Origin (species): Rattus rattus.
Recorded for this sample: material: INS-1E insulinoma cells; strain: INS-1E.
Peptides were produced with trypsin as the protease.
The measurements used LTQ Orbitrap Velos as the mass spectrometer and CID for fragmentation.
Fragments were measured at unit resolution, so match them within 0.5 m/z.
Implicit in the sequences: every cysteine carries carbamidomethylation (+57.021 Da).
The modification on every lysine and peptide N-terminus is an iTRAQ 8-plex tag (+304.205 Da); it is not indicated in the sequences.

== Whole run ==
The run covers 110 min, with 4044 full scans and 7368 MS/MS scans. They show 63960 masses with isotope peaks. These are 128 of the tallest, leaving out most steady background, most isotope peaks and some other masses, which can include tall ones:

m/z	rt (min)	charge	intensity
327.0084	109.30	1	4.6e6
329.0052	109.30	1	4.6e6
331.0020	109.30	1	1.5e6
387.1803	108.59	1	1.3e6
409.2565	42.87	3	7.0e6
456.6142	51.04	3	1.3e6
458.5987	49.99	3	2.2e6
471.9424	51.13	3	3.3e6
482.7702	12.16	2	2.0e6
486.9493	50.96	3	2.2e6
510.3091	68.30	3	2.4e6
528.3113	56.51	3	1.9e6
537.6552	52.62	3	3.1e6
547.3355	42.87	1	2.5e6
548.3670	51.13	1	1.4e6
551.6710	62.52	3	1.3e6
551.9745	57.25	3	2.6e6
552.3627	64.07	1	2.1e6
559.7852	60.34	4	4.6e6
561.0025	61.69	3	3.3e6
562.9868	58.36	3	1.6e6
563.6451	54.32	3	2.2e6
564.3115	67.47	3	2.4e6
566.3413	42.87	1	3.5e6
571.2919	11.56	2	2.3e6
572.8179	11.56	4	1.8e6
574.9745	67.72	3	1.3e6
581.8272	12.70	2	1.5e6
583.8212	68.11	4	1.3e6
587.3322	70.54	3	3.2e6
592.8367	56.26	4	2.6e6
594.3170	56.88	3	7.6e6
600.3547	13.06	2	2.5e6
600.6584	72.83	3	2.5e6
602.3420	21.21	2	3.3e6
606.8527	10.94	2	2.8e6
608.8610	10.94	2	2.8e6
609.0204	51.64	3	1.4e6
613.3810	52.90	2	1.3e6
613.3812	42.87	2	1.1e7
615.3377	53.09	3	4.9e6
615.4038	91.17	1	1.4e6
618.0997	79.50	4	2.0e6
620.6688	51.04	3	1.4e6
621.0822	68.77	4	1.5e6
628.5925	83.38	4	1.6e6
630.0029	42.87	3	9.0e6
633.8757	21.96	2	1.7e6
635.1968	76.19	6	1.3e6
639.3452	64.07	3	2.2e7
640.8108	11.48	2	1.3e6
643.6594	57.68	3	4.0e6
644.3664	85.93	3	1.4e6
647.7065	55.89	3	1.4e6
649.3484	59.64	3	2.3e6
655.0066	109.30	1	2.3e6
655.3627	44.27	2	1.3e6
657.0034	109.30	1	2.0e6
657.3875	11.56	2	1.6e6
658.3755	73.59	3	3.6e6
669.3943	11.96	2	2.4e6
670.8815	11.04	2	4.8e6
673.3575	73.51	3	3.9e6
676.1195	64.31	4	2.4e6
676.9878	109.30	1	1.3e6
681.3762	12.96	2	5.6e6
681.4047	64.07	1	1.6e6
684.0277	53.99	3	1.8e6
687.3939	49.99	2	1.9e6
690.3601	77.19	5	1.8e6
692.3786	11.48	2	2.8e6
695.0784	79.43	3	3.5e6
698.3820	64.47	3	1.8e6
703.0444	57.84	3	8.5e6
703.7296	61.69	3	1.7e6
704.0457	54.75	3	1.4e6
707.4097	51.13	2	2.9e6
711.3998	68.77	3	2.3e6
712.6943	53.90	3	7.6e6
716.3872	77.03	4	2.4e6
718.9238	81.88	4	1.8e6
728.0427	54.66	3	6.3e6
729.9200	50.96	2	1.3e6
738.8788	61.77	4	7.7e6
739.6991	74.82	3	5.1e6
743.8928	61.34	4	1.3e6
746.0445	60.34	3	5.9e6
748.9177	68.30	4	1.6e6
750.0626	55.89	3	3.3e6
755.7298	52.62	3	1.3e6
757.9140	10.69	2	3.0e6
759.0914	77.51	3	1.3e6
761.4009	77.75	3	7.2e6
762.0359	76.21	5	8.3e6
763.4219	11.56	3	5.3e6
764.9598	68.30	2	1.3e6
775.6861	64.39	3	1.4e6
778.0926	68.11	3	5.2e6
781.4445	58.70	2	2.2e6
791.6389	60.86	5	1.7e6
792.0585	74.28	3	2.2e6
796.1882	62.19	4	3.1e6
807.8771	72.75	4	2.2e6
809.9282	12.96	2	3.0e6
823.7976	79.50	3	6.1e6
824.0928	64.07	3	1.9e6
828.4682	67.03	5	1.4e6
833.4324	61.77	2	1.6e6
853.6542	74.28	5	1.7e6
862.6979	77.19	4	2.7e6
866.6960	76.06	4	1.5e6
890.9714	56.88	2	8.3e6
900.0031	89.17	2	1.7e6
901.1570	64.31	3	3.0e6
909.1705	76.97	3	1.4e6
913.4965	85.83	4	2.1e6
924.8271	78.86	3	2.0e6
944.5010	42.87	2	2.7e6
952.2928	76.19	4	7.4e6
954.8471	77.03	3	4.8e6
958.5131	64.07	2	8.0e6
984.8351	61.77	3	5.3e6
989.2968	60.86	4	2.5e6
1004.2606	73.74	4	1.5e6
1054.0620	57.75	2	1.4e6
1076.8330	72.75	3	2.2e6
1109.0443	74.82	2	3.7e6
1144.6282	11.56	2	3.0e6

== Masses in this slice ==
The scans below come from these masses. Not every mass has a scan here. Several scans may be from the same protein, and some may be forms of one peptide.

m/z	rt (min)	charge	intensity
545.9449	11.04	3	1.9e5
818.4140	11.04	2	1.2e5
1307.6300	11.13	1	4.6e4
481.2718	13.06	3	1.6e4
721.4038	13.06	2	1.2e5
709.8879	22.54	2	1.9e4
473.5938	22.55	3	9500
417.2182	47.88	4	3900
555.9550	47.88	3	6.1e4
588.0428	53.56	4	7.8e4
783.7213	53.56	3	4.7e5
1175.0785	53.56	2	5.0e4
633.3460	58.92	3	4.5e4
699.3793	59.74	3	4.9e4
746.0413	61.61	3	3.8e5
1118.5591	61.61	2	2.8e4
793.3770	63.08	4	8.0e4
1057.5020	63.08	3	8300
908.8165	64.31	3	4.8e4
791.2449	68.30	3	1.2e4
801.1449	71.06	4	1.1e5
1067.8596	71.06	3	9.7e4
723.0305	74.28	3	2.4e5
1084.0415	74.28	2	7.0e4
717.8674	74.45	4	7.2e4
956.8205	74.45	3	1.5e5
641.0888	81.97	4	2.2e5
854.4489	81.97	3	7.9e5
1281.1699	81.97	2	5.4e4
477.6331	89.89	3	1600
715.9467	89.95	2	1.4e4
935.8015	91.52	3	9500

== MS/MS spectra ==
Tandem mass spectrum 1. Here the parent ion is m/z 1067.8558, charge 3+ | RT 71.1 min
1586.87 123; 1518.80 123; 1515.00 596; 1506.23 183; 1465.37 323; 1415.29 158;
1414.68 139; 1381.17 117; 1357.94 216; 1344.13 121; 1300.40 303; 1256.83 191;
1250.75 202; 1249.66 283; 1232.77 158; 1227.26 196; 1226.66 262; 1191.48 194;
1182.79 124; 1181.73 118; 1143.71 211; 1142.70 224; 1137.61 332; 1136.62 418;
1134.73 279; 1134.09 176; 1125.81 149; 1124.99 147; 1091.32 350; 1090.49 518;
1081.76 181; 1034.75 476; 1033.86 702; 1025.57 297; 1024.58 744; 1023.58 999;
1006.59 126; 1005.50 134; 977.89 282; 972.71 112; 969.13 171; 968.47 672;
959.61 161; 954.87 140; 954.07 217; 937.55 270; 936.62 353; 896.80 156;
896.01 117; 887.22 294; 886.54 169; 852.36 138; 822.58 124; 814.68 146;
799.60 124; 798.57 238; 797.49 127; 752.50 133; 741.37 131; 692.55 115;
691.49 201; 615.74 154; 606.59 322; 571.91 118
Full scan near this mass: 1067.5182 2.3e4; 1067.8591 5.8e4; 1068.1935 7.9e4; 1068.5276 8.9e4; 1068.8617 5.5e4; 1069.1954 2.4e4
Ion assignments: y9 at 1023.58, y9 isotope at 1024.58, b18^2+ at 1033.86, b19^2+ at 1090.49, y10 at 1136.62, y8 at 936.62, y10 isotope at 1137.61, y16^2+ at 887.22, y11 at 1249.66, y8 isotope at 937.55, b9 at 1142.70, y11 isotope at 1250.75, b16-18^2+ at 886.54, b14-18^2+ at 814.68, y9-18 at 1005.50, y7 at 822.58, b21-18^2+ at 1181.73, b9^2+ at 571.91, b7 at 972.71
Proposed sequence: GHADSVTGLSLSSEGSYLLSNAM[+15.9949]DNTVR
Assignment confidence: highly likely, 90%
Protein: U5 small nuclear ribonucleoprotein 40 kDa protein (Snrnp40, D4A944, Rattus norvegicus)

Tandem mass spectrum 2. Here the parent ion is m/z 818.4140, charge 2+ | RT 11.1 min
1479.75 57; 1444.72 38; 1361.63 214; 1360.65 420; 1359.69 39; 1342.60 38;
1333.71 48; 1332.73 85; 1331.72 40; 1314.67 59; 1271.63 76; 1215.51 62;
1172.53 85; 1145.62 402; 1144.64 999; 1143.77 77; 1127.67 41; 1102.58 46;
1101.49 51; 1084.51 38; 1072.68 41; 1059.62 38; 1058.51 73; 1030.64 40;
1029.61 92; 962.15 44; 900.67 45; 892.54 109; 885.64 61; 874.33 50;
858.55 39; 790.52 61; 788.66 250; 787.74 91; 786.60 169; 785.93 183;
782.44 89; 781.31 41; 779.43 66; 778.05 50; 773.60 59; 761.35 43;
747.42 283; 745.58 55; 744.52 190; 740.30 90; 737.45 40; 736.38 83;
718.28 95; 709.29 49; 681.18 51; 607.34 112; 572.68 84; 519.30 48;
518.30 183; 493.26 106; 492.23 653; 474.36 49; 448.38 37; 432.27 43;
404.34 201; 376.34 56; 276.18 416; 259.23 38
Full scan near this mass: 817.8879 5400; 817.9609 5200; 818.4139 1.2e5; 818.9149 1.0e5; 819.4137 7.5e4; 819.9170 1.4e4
Ion assignments: b7 at 1144.64, y4 at 492.23, b9 at 1360.65, y2 at 276.18, b7 isotope at 1145.62, b9 isotope at 1361.63, b1 at 404.34, b4 at 744.52, b2 at 518.30, y5 at 607.34, y7 at 892.54, y4 isotope at 493.26, y6-18 at 718.28, b6 at 1029.61, a9 at 1332.73, y6 at 736.38, y10-17 at 1215.51, a1 at 376.34, b4 isotope at 745.58, y9-17 at 1101.49, y4-18 at 474.36, b2 isotope at 519.30, b5 at 900.67, b7-17 at 1127.67, y6 isotope at 737.45, b6 isotope at 1030.64, b10-17 at 1444.72, y2-17 at 259.23
Proposed sequence: VNPEREDSETR
Assignment confidence: almost certain, 99%
Protein: Transformation/transcription domain-associated protein (Trrap, A0ABK0M266, Rattus norvegicus)

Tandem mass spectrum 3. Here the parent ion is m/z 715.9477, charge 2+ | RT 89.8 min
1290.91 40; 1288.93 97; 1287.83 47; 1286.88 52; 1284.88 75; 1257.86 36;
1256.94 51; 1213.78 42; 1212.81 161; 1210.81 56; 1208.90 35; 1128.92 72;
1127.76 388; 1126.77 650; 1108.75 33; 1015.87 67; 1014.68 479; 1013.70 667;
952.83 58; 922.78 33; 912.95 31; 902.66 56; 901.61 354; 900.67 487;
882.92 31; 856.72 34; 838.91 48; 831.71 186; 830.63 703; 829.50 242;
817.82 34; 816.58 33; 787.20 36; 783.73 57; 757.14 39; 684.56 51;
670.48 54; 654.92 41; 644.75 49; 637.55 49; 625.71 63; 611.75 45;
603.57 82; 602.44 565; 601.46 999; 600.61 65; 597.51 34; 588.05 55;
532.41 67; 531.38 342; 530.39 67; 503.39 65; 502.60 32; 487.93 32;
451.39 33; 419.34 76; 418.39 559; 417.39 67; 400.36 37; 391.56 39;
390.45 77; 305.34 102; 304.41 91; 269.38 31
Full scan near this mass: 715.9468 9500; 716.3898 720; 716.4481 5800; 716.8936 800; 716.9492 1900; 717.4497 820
Ion assignments: y5 at 601.46, b5 at 830.63, y9 at 1013.70, b1 at 418.39, y8 at 900.67, b2 at 531.38, y7 at 829.50, b5 isotope at 831.71, y2 at 304.41, a1 at 390.45, b1 isotope at 419.34, y3 at 417.39, y4 at 530.39, b2 isotope at 532.41, a2 at 503.39, b9 at 1256.94, y3-17 at 400.36, b9 isotope at 1257.86
Proposed sequence: LLALDALLER
Assignment confidence: almost certain, 99%
Protein: tRNA (32-2'-O)-methyltransferase regulator THADA (Thada, A0ABK0L617, Rattus norvegicus)

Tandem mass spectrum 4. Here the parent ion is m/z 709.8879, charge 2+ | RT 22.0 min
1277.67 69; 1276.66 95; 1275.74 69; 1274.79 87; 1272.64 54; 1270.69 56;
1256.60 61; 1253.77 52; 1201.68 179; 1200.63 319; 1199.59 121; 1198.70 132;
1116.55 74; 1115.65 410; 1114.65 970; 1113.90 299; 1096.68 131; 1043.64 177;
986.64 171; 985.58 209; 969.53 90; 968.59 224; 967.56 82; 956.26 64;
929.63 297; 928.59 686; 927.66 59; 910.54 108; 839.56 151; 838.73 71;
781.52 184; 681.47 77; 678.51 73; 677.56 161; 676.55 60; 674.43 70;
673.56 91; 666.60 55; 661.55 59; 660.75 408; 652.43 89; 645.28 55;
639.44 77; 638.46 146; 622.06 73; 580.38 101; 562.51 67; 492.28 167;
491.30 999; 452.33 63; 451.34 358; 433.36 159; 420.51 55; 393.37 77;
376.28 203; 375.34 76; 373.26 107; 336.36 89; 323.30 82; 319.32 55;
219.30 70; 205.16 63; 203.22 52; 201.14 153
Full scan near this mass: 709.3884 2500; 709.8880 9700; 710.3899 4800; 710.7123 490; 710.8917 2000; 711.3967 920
Ion assignments: b2 at 491.30, y5 at 928.59, y1 at 451.34, y5 isotope at 929.63, b6 at 968.59, b1 at 376.28, y4 at 781.52, y6 at 1043.64, b2 isotope at 492.28, y1-18 at 433.36, b5 at 839.56, b3 at 638.46, y5-18 at 910.54, y2 at 580.38, b6 isotope at 969.53, b3 isotope at 639.44, y2-18 at 562.51, y1 isotope at 452.33, y3-18 at 676.55
Proposed sequence: ADFSNEK
Assignment confidence: highly likely, 95%
Protein: Acylphosphatase-2 (Acyp2, P35745, Rattus norvegicus)

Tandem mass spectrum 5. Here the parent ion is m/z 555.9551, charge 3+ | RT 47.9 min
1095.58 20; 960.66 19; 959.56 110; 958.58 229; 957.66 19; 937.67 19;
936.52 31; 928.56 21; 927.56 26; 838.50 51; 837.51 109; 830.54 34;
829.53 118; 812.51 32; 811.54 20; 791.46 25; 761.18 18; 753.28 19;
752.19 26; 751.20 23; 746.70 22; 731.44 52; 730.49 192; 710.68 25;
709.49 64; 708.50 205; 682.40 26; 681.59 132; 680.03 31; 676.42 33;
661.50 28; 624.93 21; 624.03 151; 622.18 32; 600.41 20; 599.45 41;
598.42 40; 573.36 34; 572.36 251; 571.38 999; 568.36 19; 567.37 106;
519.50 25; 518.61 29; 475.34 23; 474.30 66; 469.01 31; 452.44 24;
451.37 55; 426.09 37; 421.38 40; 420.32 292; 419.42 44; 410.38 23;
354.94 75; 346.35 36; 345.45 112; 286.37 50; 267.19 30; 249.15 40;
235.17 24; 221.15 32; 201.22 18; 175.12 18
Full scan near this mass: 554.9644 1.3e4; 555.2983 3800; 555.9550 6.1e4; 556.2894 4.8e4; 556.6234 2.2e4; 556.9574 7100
Ion assignments: y5 at 571.38, b1 at 420.32, y5 isotope at 572.36, b5 at 958.58, y6 at 708.50, b3 at 730.49, y10^2+ at 624.03, b4 at 829.53, y3 at 345.45, b5 isotope at 959.56, y7 at 837.51, b2 at 567.37, y6^2+ at 354.94, y4 at 474.30, y6 isotope at 709.49, b3 isotope at 731.44, y7 isotope at 838.50, y5^2+ at 286.37, y7^2+ at 419.42, b1 isotope at 421.38, b4 isotope at 830.54, b4-17 at 812.51, y8^2+ at 469.01, y8 at 936.52, b8^2+ at 661.50, y4 isotope at 475.34, b10^2+ at 746.70, b6 at 1095.58, b2 isotope at 568.36, y8 isotope at 937.67
Proposed sequence: N[+0.9840]FYVEHPEVAR
Assignment confidence: almost certain, 99%
Protein: RNA helicase (Ddx17, A6HSS3, Rattus norvegicus)

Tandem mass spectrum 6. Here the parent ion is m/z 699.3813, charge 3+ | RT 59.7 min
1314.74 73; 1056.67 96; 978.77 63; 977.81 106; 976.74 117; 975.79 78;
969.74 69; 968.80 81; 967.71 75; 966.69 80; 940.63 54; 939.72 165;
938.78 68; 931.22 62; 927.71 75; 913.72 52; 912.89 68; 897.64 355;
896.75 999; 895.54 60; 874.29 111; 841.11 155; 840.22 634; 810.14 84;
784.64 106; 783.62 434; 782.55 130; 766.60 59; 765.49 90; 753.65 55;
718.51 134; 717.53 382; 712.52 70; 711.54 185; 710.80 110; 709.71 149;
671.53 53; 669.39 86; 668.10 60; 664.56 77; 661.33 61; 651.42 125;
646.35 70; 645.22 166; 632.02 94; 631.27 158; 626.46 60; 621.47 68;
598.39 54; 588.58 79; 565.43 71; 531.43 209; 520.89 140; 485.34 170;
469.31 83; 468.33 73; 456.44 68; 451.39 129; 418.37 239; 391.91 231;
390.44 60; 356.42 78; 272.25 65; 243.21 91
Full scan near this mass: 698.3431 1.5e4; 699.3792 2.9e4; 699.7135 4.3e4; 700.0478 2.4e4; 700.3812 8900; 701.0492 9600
Ion assignments: y15^2+ at 840.22, y14^2+ at 783.62, b4 at 717.53, b1 at 418.37, y7^2+ at 391.91, b2 at 531.43, y6 at 711.54, y4 at 485.34, y9^2+ at 520.89, b4 isotope at 718.51, y7 at 782.55, b7 at 1056.67, y4^2+ at 243.21, y7-17 at 765.49, b3 at 588.58, y6^2+ at 356.42, b6 at 927.71, b9 at 1314.74, y4-17 at 468.33, y6 isotope at 712.52, y8^2+ at 456.44, y2 at 272.25, a1 at 390.44
Proposed sequence: LLGEPLEEEAPEGRPR
Assignment confidence: almost certain, 99%
Protein: EP300 interacting inhibitor of differentiation 2 (Eid2, A0ABK0LMG4, Rattus norvegicus)

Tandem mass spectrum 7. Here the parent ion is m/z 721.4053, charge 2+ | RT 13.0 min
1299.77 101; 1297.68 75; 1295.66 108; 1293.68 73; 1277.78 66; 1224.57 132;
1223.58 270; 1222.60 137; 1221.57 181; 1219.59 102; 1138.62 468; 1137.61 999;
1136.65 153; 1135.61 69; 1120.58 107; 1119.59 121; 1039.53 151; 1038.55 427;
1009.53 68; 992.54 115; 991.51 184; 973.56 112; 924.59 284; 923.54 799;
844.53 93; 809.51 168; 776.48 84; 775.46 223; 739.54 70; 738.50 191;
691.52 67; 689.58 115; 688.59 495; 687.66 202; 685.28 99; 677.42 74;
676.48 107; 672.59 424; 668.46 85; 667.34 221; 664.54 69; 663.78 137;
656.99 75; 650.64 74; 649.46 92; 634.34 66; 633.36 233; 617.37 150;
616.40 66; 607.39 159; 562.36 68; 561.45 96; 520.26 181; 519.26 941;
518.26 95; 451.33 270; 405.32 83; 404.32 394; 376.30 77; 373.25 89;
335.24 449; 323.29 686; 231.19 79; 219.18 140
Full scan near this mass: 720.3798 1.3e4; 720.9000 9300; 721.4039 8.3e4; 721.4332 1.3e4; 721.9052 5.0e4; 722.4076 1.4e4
Ion assignments: b2 at 519.26, y6 at 923.54, y7 at 1038.55, b1 at 404.32, y6 isotope at 924.59, y1 at 451.33, b3 at 633.36, b5 at 775.46, y3 at 667.34, y4 at 738.50, b7 at 991.51, b2 isotope at 520.26, y5 at 809.51, y7 isotope at 1039.53, b7 isotope at 992.54, b7-18 at 973.56, b6-18 at 844.53, y3-18 at 649.46, y3 isotope at 668.46, b5 isotope at 776.48, b1 isotope at 405.32, a1 at 376.30, y4 isotope at 739.54, b3-17 at 616.40, b3 isotope at 634.34
Proposed sequence: VDNAASEK
Assignment confidence: almost certain, 99%
Protein: Cleavage stimulation factor subunit 2 (Cstf2, A0A8J8XR33, Rattus norvegicus)

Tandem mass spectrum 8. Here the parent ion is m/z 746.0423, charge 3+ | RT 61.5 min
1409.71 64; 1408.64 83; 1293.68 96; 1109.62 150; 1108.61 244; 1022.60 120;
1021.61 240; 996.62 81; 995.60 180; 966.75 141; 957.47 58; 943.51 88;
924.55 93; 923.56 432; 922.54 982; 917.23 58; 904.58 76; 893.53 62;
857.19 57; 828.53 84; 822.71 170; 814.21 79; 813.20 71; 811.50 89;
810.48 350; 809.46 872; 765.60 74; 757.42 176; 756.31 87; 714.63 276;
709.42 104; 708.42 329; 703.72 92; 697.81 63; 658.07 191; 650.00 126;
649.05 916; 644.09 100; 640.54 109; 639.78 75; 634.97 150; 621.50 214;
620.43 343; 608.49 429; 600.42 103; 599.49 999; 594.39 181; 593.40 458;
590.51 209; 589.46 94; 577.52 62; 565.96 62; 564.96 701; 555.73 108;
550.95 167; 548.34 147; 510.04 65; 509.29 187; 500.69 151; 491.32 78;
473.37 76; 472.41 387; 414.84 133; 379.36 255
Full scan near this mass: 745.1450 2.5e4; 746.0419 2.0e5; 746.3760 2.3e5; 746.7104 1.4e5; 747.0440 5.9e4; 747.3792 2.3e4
Ion assignments: b9-18^2+ at 599.49, y7 at 922.54, b10-18^2+ at 649.05, y6 at 809.46, b8^2+ at 564.96, y4 at 593.40, y7 isotope at 923.56, b9^2+ at 608.49, b6^2+ at 472.41, y6 isotope at 810.48, b3 at 620.43, y5 at 708.42, b11^2+ at 714.63, b4^2+ at 379.36, y9 at 1108.61, y8 at 1021.61, b10^2+ at 658.07, y4 isotope at 594.39, b4 at 757.42, b13^2+ at 822.71, y9 isotope at 1109.62, b5^2+ at 414.84, y8 isotope at 1022.60, y5 isotope at 709.42, y11 at 1293.68, b6 at 943.51, b5 at 828.53, y12 at 1408.64, b2 at 491.32, y7-18 at 904.58, y12 isotope at 1409.71, b14-18^2+ at 857.19
Proposed sequence: SVEHADGQSVLTDSLW[+31.9898]R
Assignment confidence: highly likely, 85%
Protein: Sorting nexin-4 (Snx4, A0A8I6AAD8, Rattus norvegicus)

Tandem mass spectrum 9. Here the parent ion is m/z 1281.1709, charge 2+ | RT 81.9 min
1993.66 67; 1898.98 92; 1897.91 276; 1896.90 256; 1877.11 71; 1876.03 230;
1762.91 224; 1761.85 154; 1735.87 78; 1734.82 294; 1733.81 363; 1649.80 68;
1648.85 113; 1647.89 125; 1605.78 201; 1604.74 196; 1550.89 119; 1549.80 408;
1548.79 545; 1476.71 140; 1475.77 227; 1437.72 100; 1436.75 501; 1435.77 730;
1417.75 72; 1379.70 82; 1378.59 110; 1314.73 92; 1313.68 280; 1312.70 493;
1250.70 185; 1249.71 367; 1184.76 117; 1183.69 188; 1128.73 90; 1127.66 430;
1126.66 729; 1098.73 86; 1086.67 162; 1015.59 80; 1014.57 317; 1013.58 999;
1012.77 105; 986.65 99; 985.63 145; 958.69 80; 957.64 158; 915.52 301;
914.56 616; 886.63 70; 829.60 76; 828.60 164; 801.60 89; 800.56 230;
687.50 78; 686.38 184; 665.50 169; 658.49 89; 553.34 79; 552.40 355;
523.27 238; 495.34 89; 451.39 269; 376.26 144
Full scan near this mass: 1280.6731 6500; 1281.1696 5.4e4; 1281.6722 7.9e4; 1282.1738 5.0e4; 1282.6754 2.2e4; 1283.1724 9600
Ion assignments: b6 at 1013.58, y9 at 1435.77, b7 at 1126.66, b5 at 914.56, y10 at 1548.79, y9 isotope at 1436.75, b9 at 1312.70, b7 isotope at 1127.66, y10 isotope at 1549.80, y7 at 1249.71, b12 at 1733.81, y2 at 552.40, b6 isotope at 1014.57, b5 isotope at 915.52, b12 isotope at 1734.82, b9 isotope at 1313.68, b13 isotope at 1897.91, y1 at 451.39, b13 at 1896.90, b2 at 523.27, b4 at 800.56, y13 at 1876.03, b10 at 1475.77, b11 isotope at 1605.78, b11 at 1604.74, b8 at 1183.69, y7 isotope at 1250.70, b3 at 686.38, y3 at 665.50, y4 at 828.60, y6 at 1086.67, y5 at 957.64, y12 at 1761.85, a6 at 985.63, b1 at 376.26, b10 isotope at 1476.71, y11 at 1647.89, b8 isotope at 1184.76, y11 isotope at 1648.85, y8 at 1378.59, a2 at 495.34, b4 isotope at 801.60, a3 at 658.49, a7 at 1098.73, y8 isotope at 1379.70, y5 isotope at 958.69, y2 isotope at 553.34, b3 isotope at 687.50, y4 isotope at 829.60, y9-18 at 1417.75, y13 isotope at 1877.11, a5 at 886.63
Proposed sequence: AFYNNVLGEYEEYITK
Assignment confidence: almost certain, 99%
Protein: Ornithine aminotransferase, mitochondrial (Oat, P04182, Rattus norvegicus)

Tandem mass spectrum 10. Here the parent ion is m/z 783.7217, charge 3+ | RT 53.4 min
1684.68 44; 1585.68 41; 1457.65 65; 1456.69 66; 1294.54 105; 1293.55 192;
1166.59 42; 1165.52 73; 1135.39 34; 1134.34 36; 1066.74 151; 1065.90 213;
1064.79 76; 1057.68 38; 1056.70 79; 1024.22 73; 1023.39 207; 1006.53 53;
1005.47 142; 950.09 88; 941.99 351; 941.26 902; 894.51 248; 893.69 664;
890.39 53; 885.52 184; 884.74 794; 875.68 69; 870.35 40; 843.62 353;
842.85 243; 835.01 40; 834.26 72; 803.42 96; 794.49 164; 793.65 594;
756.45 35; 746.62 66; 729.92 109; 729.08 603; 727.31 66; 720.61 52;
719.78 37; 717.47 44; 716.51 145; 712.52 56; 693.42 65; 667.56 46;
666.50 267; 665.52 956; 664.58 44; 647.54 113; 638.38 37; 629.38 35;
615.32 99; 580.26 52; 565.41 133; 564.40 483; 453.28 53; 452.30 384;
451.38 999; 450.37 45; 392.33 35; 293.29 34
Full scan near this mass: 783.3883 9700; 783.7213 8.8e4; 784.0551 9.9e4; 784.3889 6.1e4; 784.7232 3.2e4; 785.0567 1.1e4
Ion assignments: y1 at 451.38, y3 at 665.52, b13-18^2+ at 941.26, b12-18^2+ at 884.74, y5 or b12^2+ at 893.69, b9^2+ at 729.08, b10^2+ at 793.65, y2 at 564.40, y3 isotope at 666.50, b11^2+ at 842.85, b8 at 1293.55, b3 at 716.51, b6 at 1005.47, y2 isotope at 565.41, b8^2+ or y3-18 at 647.54, b8 isotope at 1294.54, b2 at 615.32, b4 at 803.42, y6 at 1056.70, b7 at 1165.52, y5-18 at 875.68, y4-18 at 746.62, b9 at 1456.69, b9 isotope at 1457.65, b6 isotope at 1006.53, b5 at 890.39, b3 isotope at 717.47, b11 at 1684.68, b7 isotope at 1166.59, b10 at 1585.68, y6 isotope at 1057.68, b9-18^2+ at 719.78, b8-18^2+ at 638.38
Proposed sequence: M[+15.9949]YTSSDCQYEVTIK
Assignment confidence: almost certain, 99%
Protein: GPI inositol-deacylase (Pgap1, Q765A7, Rattus norvegicus)

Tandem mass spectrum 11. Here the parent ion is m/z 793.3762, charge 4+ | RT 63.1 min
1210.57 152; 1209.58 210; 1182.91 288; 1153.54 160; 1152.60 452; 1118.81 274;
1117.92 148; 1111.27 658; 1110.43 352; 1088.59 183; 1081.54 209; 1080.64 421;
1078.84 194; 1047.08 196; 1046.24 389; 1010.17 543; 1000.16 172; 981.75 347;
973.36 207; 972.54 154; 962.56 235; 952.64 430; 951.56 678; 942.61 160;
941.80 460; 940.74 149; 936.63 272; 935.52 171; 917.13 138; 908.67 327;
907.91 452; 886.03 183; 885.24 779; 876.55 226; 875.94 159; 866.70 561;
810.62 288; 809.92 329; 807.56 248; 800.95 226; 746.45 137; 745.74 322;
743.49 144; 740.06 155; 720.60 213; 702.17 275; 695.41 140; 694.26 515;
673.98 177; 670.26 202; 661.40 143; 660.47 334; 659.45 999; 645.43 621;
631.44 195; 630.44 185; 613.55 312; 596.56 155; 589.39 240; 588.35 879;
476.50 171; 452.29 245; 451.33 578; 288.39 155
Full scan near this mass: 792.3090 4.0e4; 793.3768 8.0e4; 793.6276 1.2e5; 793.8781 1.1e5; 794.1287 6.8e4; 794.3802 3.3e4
Ion assignments: y5 at 659.45, y4 at 588.35, y14^2+ at 885.24, y7 at 951.56, b9^2+ at 645.43, y3 at 451.33, b13^2+ at 866.70, y16^2+ at 1010.17, b4 at 694.26, y15^2+ at 941.80, b8 at 1152.60, y7 isotope at 952.64, y8 at 1080.64, b16^2+ at 1046.24, b17^2+ at 1110.43, b15^2+ at 981.75, y5 isotope at 660.47, b12^2+ at 809.92, y18^3+ or b11^2+ at 745.74, b10^2+ at 702.17, b6 at 936.63, b5 at 807.56, y4 isotope at 589.39, b12-18^2+ at 800.95, y11^2+ at 720.60, y9 at 1209.58, y8 isotope at 1081.54, y16^3+ at 673.98, y7^2+ at 476.50, b8 isotope at 1153.54, y2 at 288.39, b15-18^2+ at 972.54, y9 isotope at 1210.57, y18^2+ at 1117.92, b4 isotope at 695.41, b14^2+ at 917.13
Proposed sequence: M[+15.9949]GNAIESEHLSELTEEEYEAHYIR
Assignment confidence: almost certain, 99%
Protein: Sodium/hydrogen exchanger 8 (Slc9a8, Q4L208, Rattus norvegicus)

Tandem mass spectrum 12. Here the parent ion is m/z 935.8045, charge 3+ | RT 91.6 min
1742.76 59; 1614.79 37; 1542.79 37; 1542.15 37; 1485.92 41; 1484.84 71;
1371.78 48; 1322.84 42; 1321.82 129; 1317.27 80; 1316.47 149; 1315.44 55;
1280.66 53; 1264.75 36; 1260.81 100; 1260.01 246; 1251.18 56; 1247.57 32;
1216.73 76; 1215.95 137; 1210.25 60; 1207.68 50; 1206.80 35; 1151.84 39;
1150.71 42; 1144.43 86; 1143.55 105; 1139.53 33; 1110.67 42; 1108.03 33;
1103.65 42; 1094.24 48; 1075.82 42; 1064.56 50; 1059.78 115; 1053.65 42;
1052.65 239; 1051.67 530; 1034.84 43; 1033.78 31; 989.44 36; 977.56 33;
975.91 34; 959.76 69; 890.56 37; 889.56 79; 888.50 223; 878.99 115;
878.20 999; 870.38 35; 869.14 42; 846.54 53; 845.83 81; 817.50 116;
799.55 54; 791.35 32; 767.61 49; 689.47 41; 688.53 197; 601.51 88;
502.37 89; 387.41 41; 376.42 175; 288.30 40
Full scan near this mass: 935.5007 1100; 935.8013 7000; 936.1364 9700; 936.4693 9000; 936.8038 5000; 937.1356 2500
Ion assignments: b13^2+ at 878.20, y9 at 1051.67, b20^2+ at 1260.01, y9 isotope at 1052.65, y8 at 888.50, y6 at 688.53, b1 at 376.42, b21^2+ at 1316.47, y21^2+ at 1215.95, y12 at 1321.82, y7 at 817.50, b16^2+ at 1059.78, b18-18^2+ at 1143.55, y4 at 502.37, y5 at 601.51, y8 isotope at 889.56, b10 at 1484.84, b19^2+ at 1210.25, y7-18 at 799.55, b5-18 at 846.54, b7 at 1064.56, b4 at 767.61, b9 at 1371.78, b13-18^2+ at 869.14, y10 at 1150.71, y12 isotope at 1322.84, y6 isotope at 689.47, b10 isotope at 1485.92, y3 at 387.41, y2 at 288.30, y11 at 1264.75, b6 at 977.56
Proposed sequence: APM[+15.9949]M[+15.9949]PLSCFLGNVYAESVDVIR
Assignment confidence: about even, 50%
Also possible: APM[+15.9949]M[+15.9949]PLSCFLGNVYAESVDVLR (about even, 50%)
I/L variants: identical fragment masses.
Protein: Phagosome assembly factor 1 (Phaf1, O08654, Rattus norvegicus)

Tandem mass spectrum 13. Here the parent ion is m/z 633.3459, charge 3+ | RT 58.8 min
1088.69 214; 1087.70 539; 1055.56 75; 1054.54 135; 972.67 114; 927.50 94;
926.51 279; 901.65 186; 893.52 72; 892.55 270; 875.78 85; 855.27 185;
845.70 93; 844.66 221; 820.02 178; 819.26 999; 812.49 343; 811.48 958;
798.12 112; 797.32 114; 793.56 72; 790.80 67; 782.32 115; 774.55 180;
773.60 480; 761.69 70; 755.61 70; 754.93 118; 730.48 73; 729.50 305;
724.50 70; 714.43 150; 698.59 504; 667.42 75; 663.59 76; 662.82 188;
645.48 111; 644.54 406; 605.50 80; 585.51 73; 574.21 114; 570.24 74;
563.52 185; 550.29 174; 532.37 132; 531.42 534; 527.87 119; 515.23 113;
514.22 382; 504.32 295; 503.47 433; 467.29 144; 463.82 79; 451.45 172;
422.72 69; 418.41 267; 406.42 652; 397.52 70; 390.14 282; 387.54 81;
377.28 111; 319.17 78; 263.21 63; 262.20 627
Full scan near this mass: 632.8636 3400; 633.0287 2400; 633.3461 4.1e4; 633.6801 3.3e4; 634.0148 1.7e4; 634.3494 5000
Ion assignments: b13^2+ at 819.26, y7 at 811.48, y7^2+ at 406.42, y2 at 262.20, b8 at 1087.70, b2 at 531.42, b4 at 773.60, a2 at 503.47, b3 at 644.54, y4 at 514.22, y7 isotope at 812.49, y8 at 926.51, b1 at 418.41, b5 at 844.66, b8 isotope at 1088.69, b6 at 901.65, y11^2+ at 563.52, b4 isotope at 774.55, y6 at 714.43, y10 at 1054.54, b2 isotope at 532.37, y10^2+ at 527.87, b7 at 972.67, y4 isotope at 515.23, b3 isotope at 645.48, y3 at 377.28, y8 isotope at 927.50, b5 isotope at 845.70, y8^2+ at 463.82, y10 isotope at 1055.56, y7-18 at 793.56, b4-18 at 755.61, b12^2+ at 761.69
Proposed sequence: LLLEAGADPTVHDSR
Assignment confidence: almost certain, 99%
Protein: tRNA endonuclease ANKZF1 (Ankzf1, Q66H85, Rattus norvegicus)

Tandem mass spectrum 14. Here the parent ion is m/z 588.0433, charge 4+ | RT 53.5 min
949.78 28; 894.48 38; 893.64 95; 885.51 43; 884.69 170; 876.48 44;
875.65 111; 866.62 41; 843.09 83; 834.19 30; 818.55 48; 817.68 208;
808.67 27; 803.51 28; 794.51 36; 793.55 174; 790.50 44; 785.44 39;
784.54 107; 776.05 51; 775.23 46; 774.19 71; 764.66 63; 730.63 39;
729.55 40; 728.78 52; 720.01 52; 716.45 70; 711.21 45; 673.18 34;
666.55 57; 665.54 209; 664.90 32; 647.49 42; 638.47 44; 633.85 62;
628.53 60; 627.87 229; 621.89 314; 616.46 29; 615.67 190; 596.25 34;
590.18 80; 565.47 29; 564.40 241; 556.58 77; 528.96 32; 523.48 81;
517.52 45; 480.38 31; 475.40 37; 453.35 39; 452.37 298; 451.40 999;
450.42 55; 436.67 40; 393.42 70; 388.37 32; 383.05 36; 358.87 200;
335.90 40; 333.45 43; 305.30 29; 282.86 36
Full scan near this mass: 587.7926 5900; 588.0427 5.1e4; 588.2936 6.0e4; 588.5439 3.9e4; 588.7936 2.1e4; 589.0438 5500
The same neutral mass as scan 10, in a different charge state and at about the same time. Shared peaks include that scan's b3, b4, b10^2+, b11^2+, y1, y2 and y3.
Ion assignments: y1 at 451.40, y2 at 564.40, y3 at 665.54, y11^2+ at 817.68, b3^2+ at 358.87, b10^2+ at 793.55, b12-18^2+ at 884.69, y5-18 at 875.65, b10-18^2+ at 784.54, y5 at 893.64, b11^2+ at 843.09, b3 at 716.45, y4 at 764.66, y3 isotope at 666.55, y5-18 isotope at 876.48, y5 isotope at 894.48, y2 isotope at 565.47, b4 at 803.51
Proposed sequence: M[+15.9949]YTSSDCQYEVTIK
Assignment confidence: almost certain, 99%
Protein: GPI inositol-deacylase (Pgap1, Q765A7, Rattus norvegicus)

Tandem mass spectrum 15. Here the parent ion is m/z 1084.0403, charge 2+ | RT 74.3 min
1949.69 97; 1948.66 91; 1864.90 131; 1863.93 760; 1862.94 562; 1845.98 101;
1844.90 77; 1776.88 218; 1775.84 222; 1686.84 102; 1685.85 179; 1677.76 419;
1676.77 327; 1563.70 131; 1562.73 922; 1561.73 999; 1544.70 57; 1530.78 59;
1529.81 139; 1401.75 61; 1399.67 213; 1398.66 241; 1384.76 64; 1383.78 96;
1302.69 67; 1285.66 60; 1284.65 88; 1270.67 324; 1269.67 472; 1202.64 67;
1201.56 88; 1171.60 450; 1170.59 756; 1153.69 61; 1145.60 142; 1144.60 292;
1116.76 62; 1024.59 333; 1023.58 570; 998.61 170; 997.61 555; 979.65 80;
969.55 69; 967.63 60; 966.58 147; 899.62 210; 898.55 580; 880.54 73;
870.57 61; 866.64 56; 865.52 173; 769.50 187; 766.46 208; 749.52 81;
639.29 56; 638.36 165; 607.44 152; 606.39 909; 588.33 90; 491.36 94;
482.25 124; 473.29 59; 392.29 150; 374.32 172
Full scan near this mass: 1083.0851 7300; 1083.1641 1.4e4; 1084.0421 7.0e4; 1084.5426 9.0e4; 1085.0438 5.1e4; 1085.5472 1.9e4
Ion assignments: y13 at 1561.73, y13 isotope at 1562.73, b3 at 606.39, y10 at 1170.59, b5 at 898.55, y9 at 1023.58, b6 at 997.61, y11 at 1269.67, y10 isotope at 1171.60, y14 isotope at 1677.76, y9 isotope at 1024.59, y14 at 1676.77, y11 isotope at 1270.67, b7 at 1144.60, y12 at 1398.66, y15 at 1775.84, y15 isotope at 1776.88, y12 isotope at 1399.67, b5 isotope at 899.62, y6 at 766.46, b4 at 769.50, b13 at 1685.85, y7 at 865.52, b6 isotope at 998.61, y5 at 638.36, b3 isotope at 607.44, b1 at 392.29, y8 at 966.58, b7 isotope at 1145.60, b11 at 1529.81, y3 at 482.25, b13 isotope at 1686.84, b14 at 1845.98, b10-18 at 1383.78, b2 at 491.36, b3-18 at 588.33, b8 at 1201.56, b9-18 at 1284.65, b6-18 at 979.65, b5-18 at 880.54, a6 at 969.55, b8 isotope at 1202.64, b9 at 1302.69, a7 at 1116.76, y10-17 at 1153.69, a5 at 870.57, b10 at 1401.75, y8 isotope at 967.63, b11 isotope at 1530.78, b2-18 at 473.29, y13-17 at 1544.70, y5 isotope at 639.29, y7 isotope at 866.64
Proposed sequence: SVDYEVFGTVQGVCFR
Assignment confidence: almost certain, 99%
Protein: Acylphosphatase-2 (Acyp2, P35745, Rattus norvegicus)

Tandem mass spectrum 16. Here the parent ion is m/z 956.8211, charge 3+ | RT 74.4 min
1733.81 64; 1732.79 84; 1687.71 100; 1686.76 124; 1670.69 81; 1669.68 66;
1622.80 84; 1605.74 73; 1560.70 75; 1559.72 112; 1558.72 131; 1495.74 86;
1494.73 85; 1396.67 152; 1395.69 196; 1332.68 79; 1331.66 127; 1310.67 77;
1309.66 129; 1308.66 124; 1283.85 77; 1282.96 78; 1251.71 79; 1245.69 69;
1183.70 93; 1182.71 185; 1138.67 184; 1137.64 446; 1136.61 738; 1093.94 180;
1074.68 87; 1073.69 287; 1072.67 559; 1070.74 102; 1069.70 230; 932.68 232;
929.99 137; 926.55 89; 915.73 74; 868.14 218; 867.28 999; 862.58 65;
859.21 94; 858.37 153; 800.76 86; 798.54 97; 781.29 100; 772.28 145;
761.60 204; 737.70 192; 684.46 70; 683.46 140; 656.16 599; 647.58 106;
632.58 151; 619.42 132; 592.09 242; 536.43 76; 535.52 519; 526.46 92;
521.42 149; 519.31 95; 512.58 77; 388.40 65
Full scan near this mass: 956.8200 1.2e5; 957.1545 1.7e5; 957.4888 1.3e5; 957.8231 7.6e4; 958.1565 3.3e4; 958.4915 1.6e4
Ion assignments: b13^2+ at 867.28, y9 at 1136.61, b9^2+ at 656.16, b7^2+ at 535.52, y9 isotope at 1137.64, b8^2+ at 592.09, b6 at 932.68, b7 at 1069.70, b4 at 761.60, y12 at 1395.69, b10^2+ at 737.70, b8 at 1182.71, b17^2+ at 1093.94, y12 isotope at 1396.67, b3 at 632.58, b11-18^2+ at 772.28, y5 at 683.46, y13 at 1558.72, y11 at 1308.66, y14 at 1686.76, y13 isotope at 1559.72, b7 isotope at 1070.74, b11^2+ at 781.29, y14 isotope at 1687.71, y6 at 798.54, b2 or y4-17 at 519.31, b8 isotope at 1183.70, y7 at 926.55, b12-18^2+ or b5-18 at 800.76, b13 at 1732.79, y10 at 1251.71, a9 at 1282.96, y5 isotope at 684.46, b13 isotope at 1733.81
Proposed sequence: TILEGNHIQYSGDPLQDFTLM[+15.9949]R
Assignment confidence: almost certain, 99%
Protein: CCAAT/enhancer-binding protein zeta (Cebpz, D3ZNU1, Rattus norvegicus)

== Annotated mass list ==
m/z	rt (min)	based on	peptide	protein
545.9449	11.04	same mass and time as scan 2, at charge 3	VNPEREDSETR	Trrap
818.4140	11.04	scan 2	VNPEREDSETR	Trrap
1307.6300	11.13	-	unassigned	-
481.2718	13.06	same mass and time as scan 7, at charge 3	VDNAASEK	Cstf2
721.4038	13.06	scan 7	VDNAASEK	Cstf2
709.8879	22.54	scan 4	ADFSNEK	Acyp2
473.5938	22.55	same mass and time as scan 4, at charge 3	ADFSNEK	Acyp2
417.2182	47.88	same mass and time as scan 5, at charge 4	N[+0.9840]FYVEHPEVAR	Ddx17
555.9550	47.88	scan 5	N[+0.9840]FYVEHPEVAR	Ddx17
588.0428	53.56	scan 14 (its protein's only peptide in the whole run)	M[+15.9949]YTSSDCQYEVTIK	Pgap1 (rests on one peptide)
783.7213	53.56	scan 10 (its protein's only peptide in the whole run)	M[+15.9949]YTSSDCQYEVTIK	Pgap1 (rests on one peptide)
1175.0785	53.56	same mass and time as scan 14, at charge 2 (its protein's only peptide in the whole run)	M[+15.9949]YTSSDCQYEVTIK	Pgap1 (rests on one peptide)
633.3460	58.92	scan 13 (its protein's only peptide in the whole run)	LLLEAGADPTVHDSR	Ankzf1 (rests on one peptide)
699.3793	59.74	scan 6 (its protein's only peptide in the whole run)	LLGEPLEEEAPEGRPR	Eid2 (rests on one peptide)
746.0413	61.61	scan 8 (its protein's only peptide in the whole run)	SVEHADGQSVLTDSLW[+31.9898]R	Snx4 (rests on one peptide)
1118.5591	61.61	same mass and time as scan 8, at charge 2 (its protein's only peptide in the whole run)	SVEHADGQSVLTDSLW[+31.9898]R	Snx4 (rests on one peptide)
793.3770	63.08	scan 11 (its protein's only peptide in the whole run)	M[+15.9949]GNAIESEHLSELTEEEYEAHYIR	Slc9a8 (rests on one peptide)
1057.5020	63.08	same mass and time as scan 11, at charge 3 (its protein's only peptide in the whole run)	M[+15.9949]GNAIESEHLSELTEEEYEAHYIR	Slc9a8 (rests on one peptide)
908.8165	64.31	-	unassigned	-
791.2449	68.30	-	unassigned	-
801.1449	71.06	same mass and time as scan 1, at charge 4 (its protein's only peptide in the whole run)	GHADSVTGLSLSSEGSYLLSNAM[+15.9949]DNTVR	Snrnp40 (rests on one peptide)
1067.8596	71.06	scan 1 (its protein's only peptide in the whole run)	GHADSVTGLSLSSEGSYLLSNAM[+15.9949]DNTVR	Snrnp40 (rests on one peptide)
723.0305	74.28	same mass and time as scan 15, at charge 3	SVDYEVFGTVQGVCFR	Acyp2
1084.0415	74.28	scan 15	SVDYEVFGTVQGVCFR	Acyp2
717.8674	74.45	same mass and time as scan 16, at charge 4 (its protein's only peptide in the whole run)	TILEGNHIQYSGDPLQDFTLM[+15.9949]R	Cebpz (rests on one peptide)
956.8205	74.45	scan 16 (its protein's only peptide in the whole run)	TILEGNHIQYSGDPLQDFTLM[+15.9949]R	Cebpz (rests on one peptide)
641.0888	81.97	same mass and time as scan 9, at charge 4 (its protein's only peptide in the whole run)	AFYNNVLGEYEEYITK	Oat (rests on one peptide)
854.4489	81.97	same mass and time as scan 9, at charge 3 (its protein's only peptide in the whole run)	AFYNNVLGEYEEYITK	Oat (rests on one peptide)
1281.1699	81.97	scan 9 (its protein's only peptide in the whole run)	AFYNNVLGEYEEYITK	Oat (rests on one peptide)
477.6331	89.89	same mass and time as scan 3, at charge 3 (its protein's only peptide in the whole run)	LLALDALLER	Thada (rests on one peptide)
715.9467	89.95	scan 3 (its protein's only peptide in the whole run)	LLALDALLER	Thada (rests on one peptide)
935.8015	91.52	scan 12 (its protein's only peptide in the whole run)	APM[+15.9949]M[+15.9949]PLSCFLGNVYAESVDVIR (I or L uncertain)	Phaf1 (rests on one peptide)

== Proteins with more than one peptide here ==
- Scans 4 and 15: 2 peptides of Acylphosphatase-2 (Acyp2, P35745, Rattus norvegicus). These scans cover residues 7-22 and 77-83 of its 97 residues.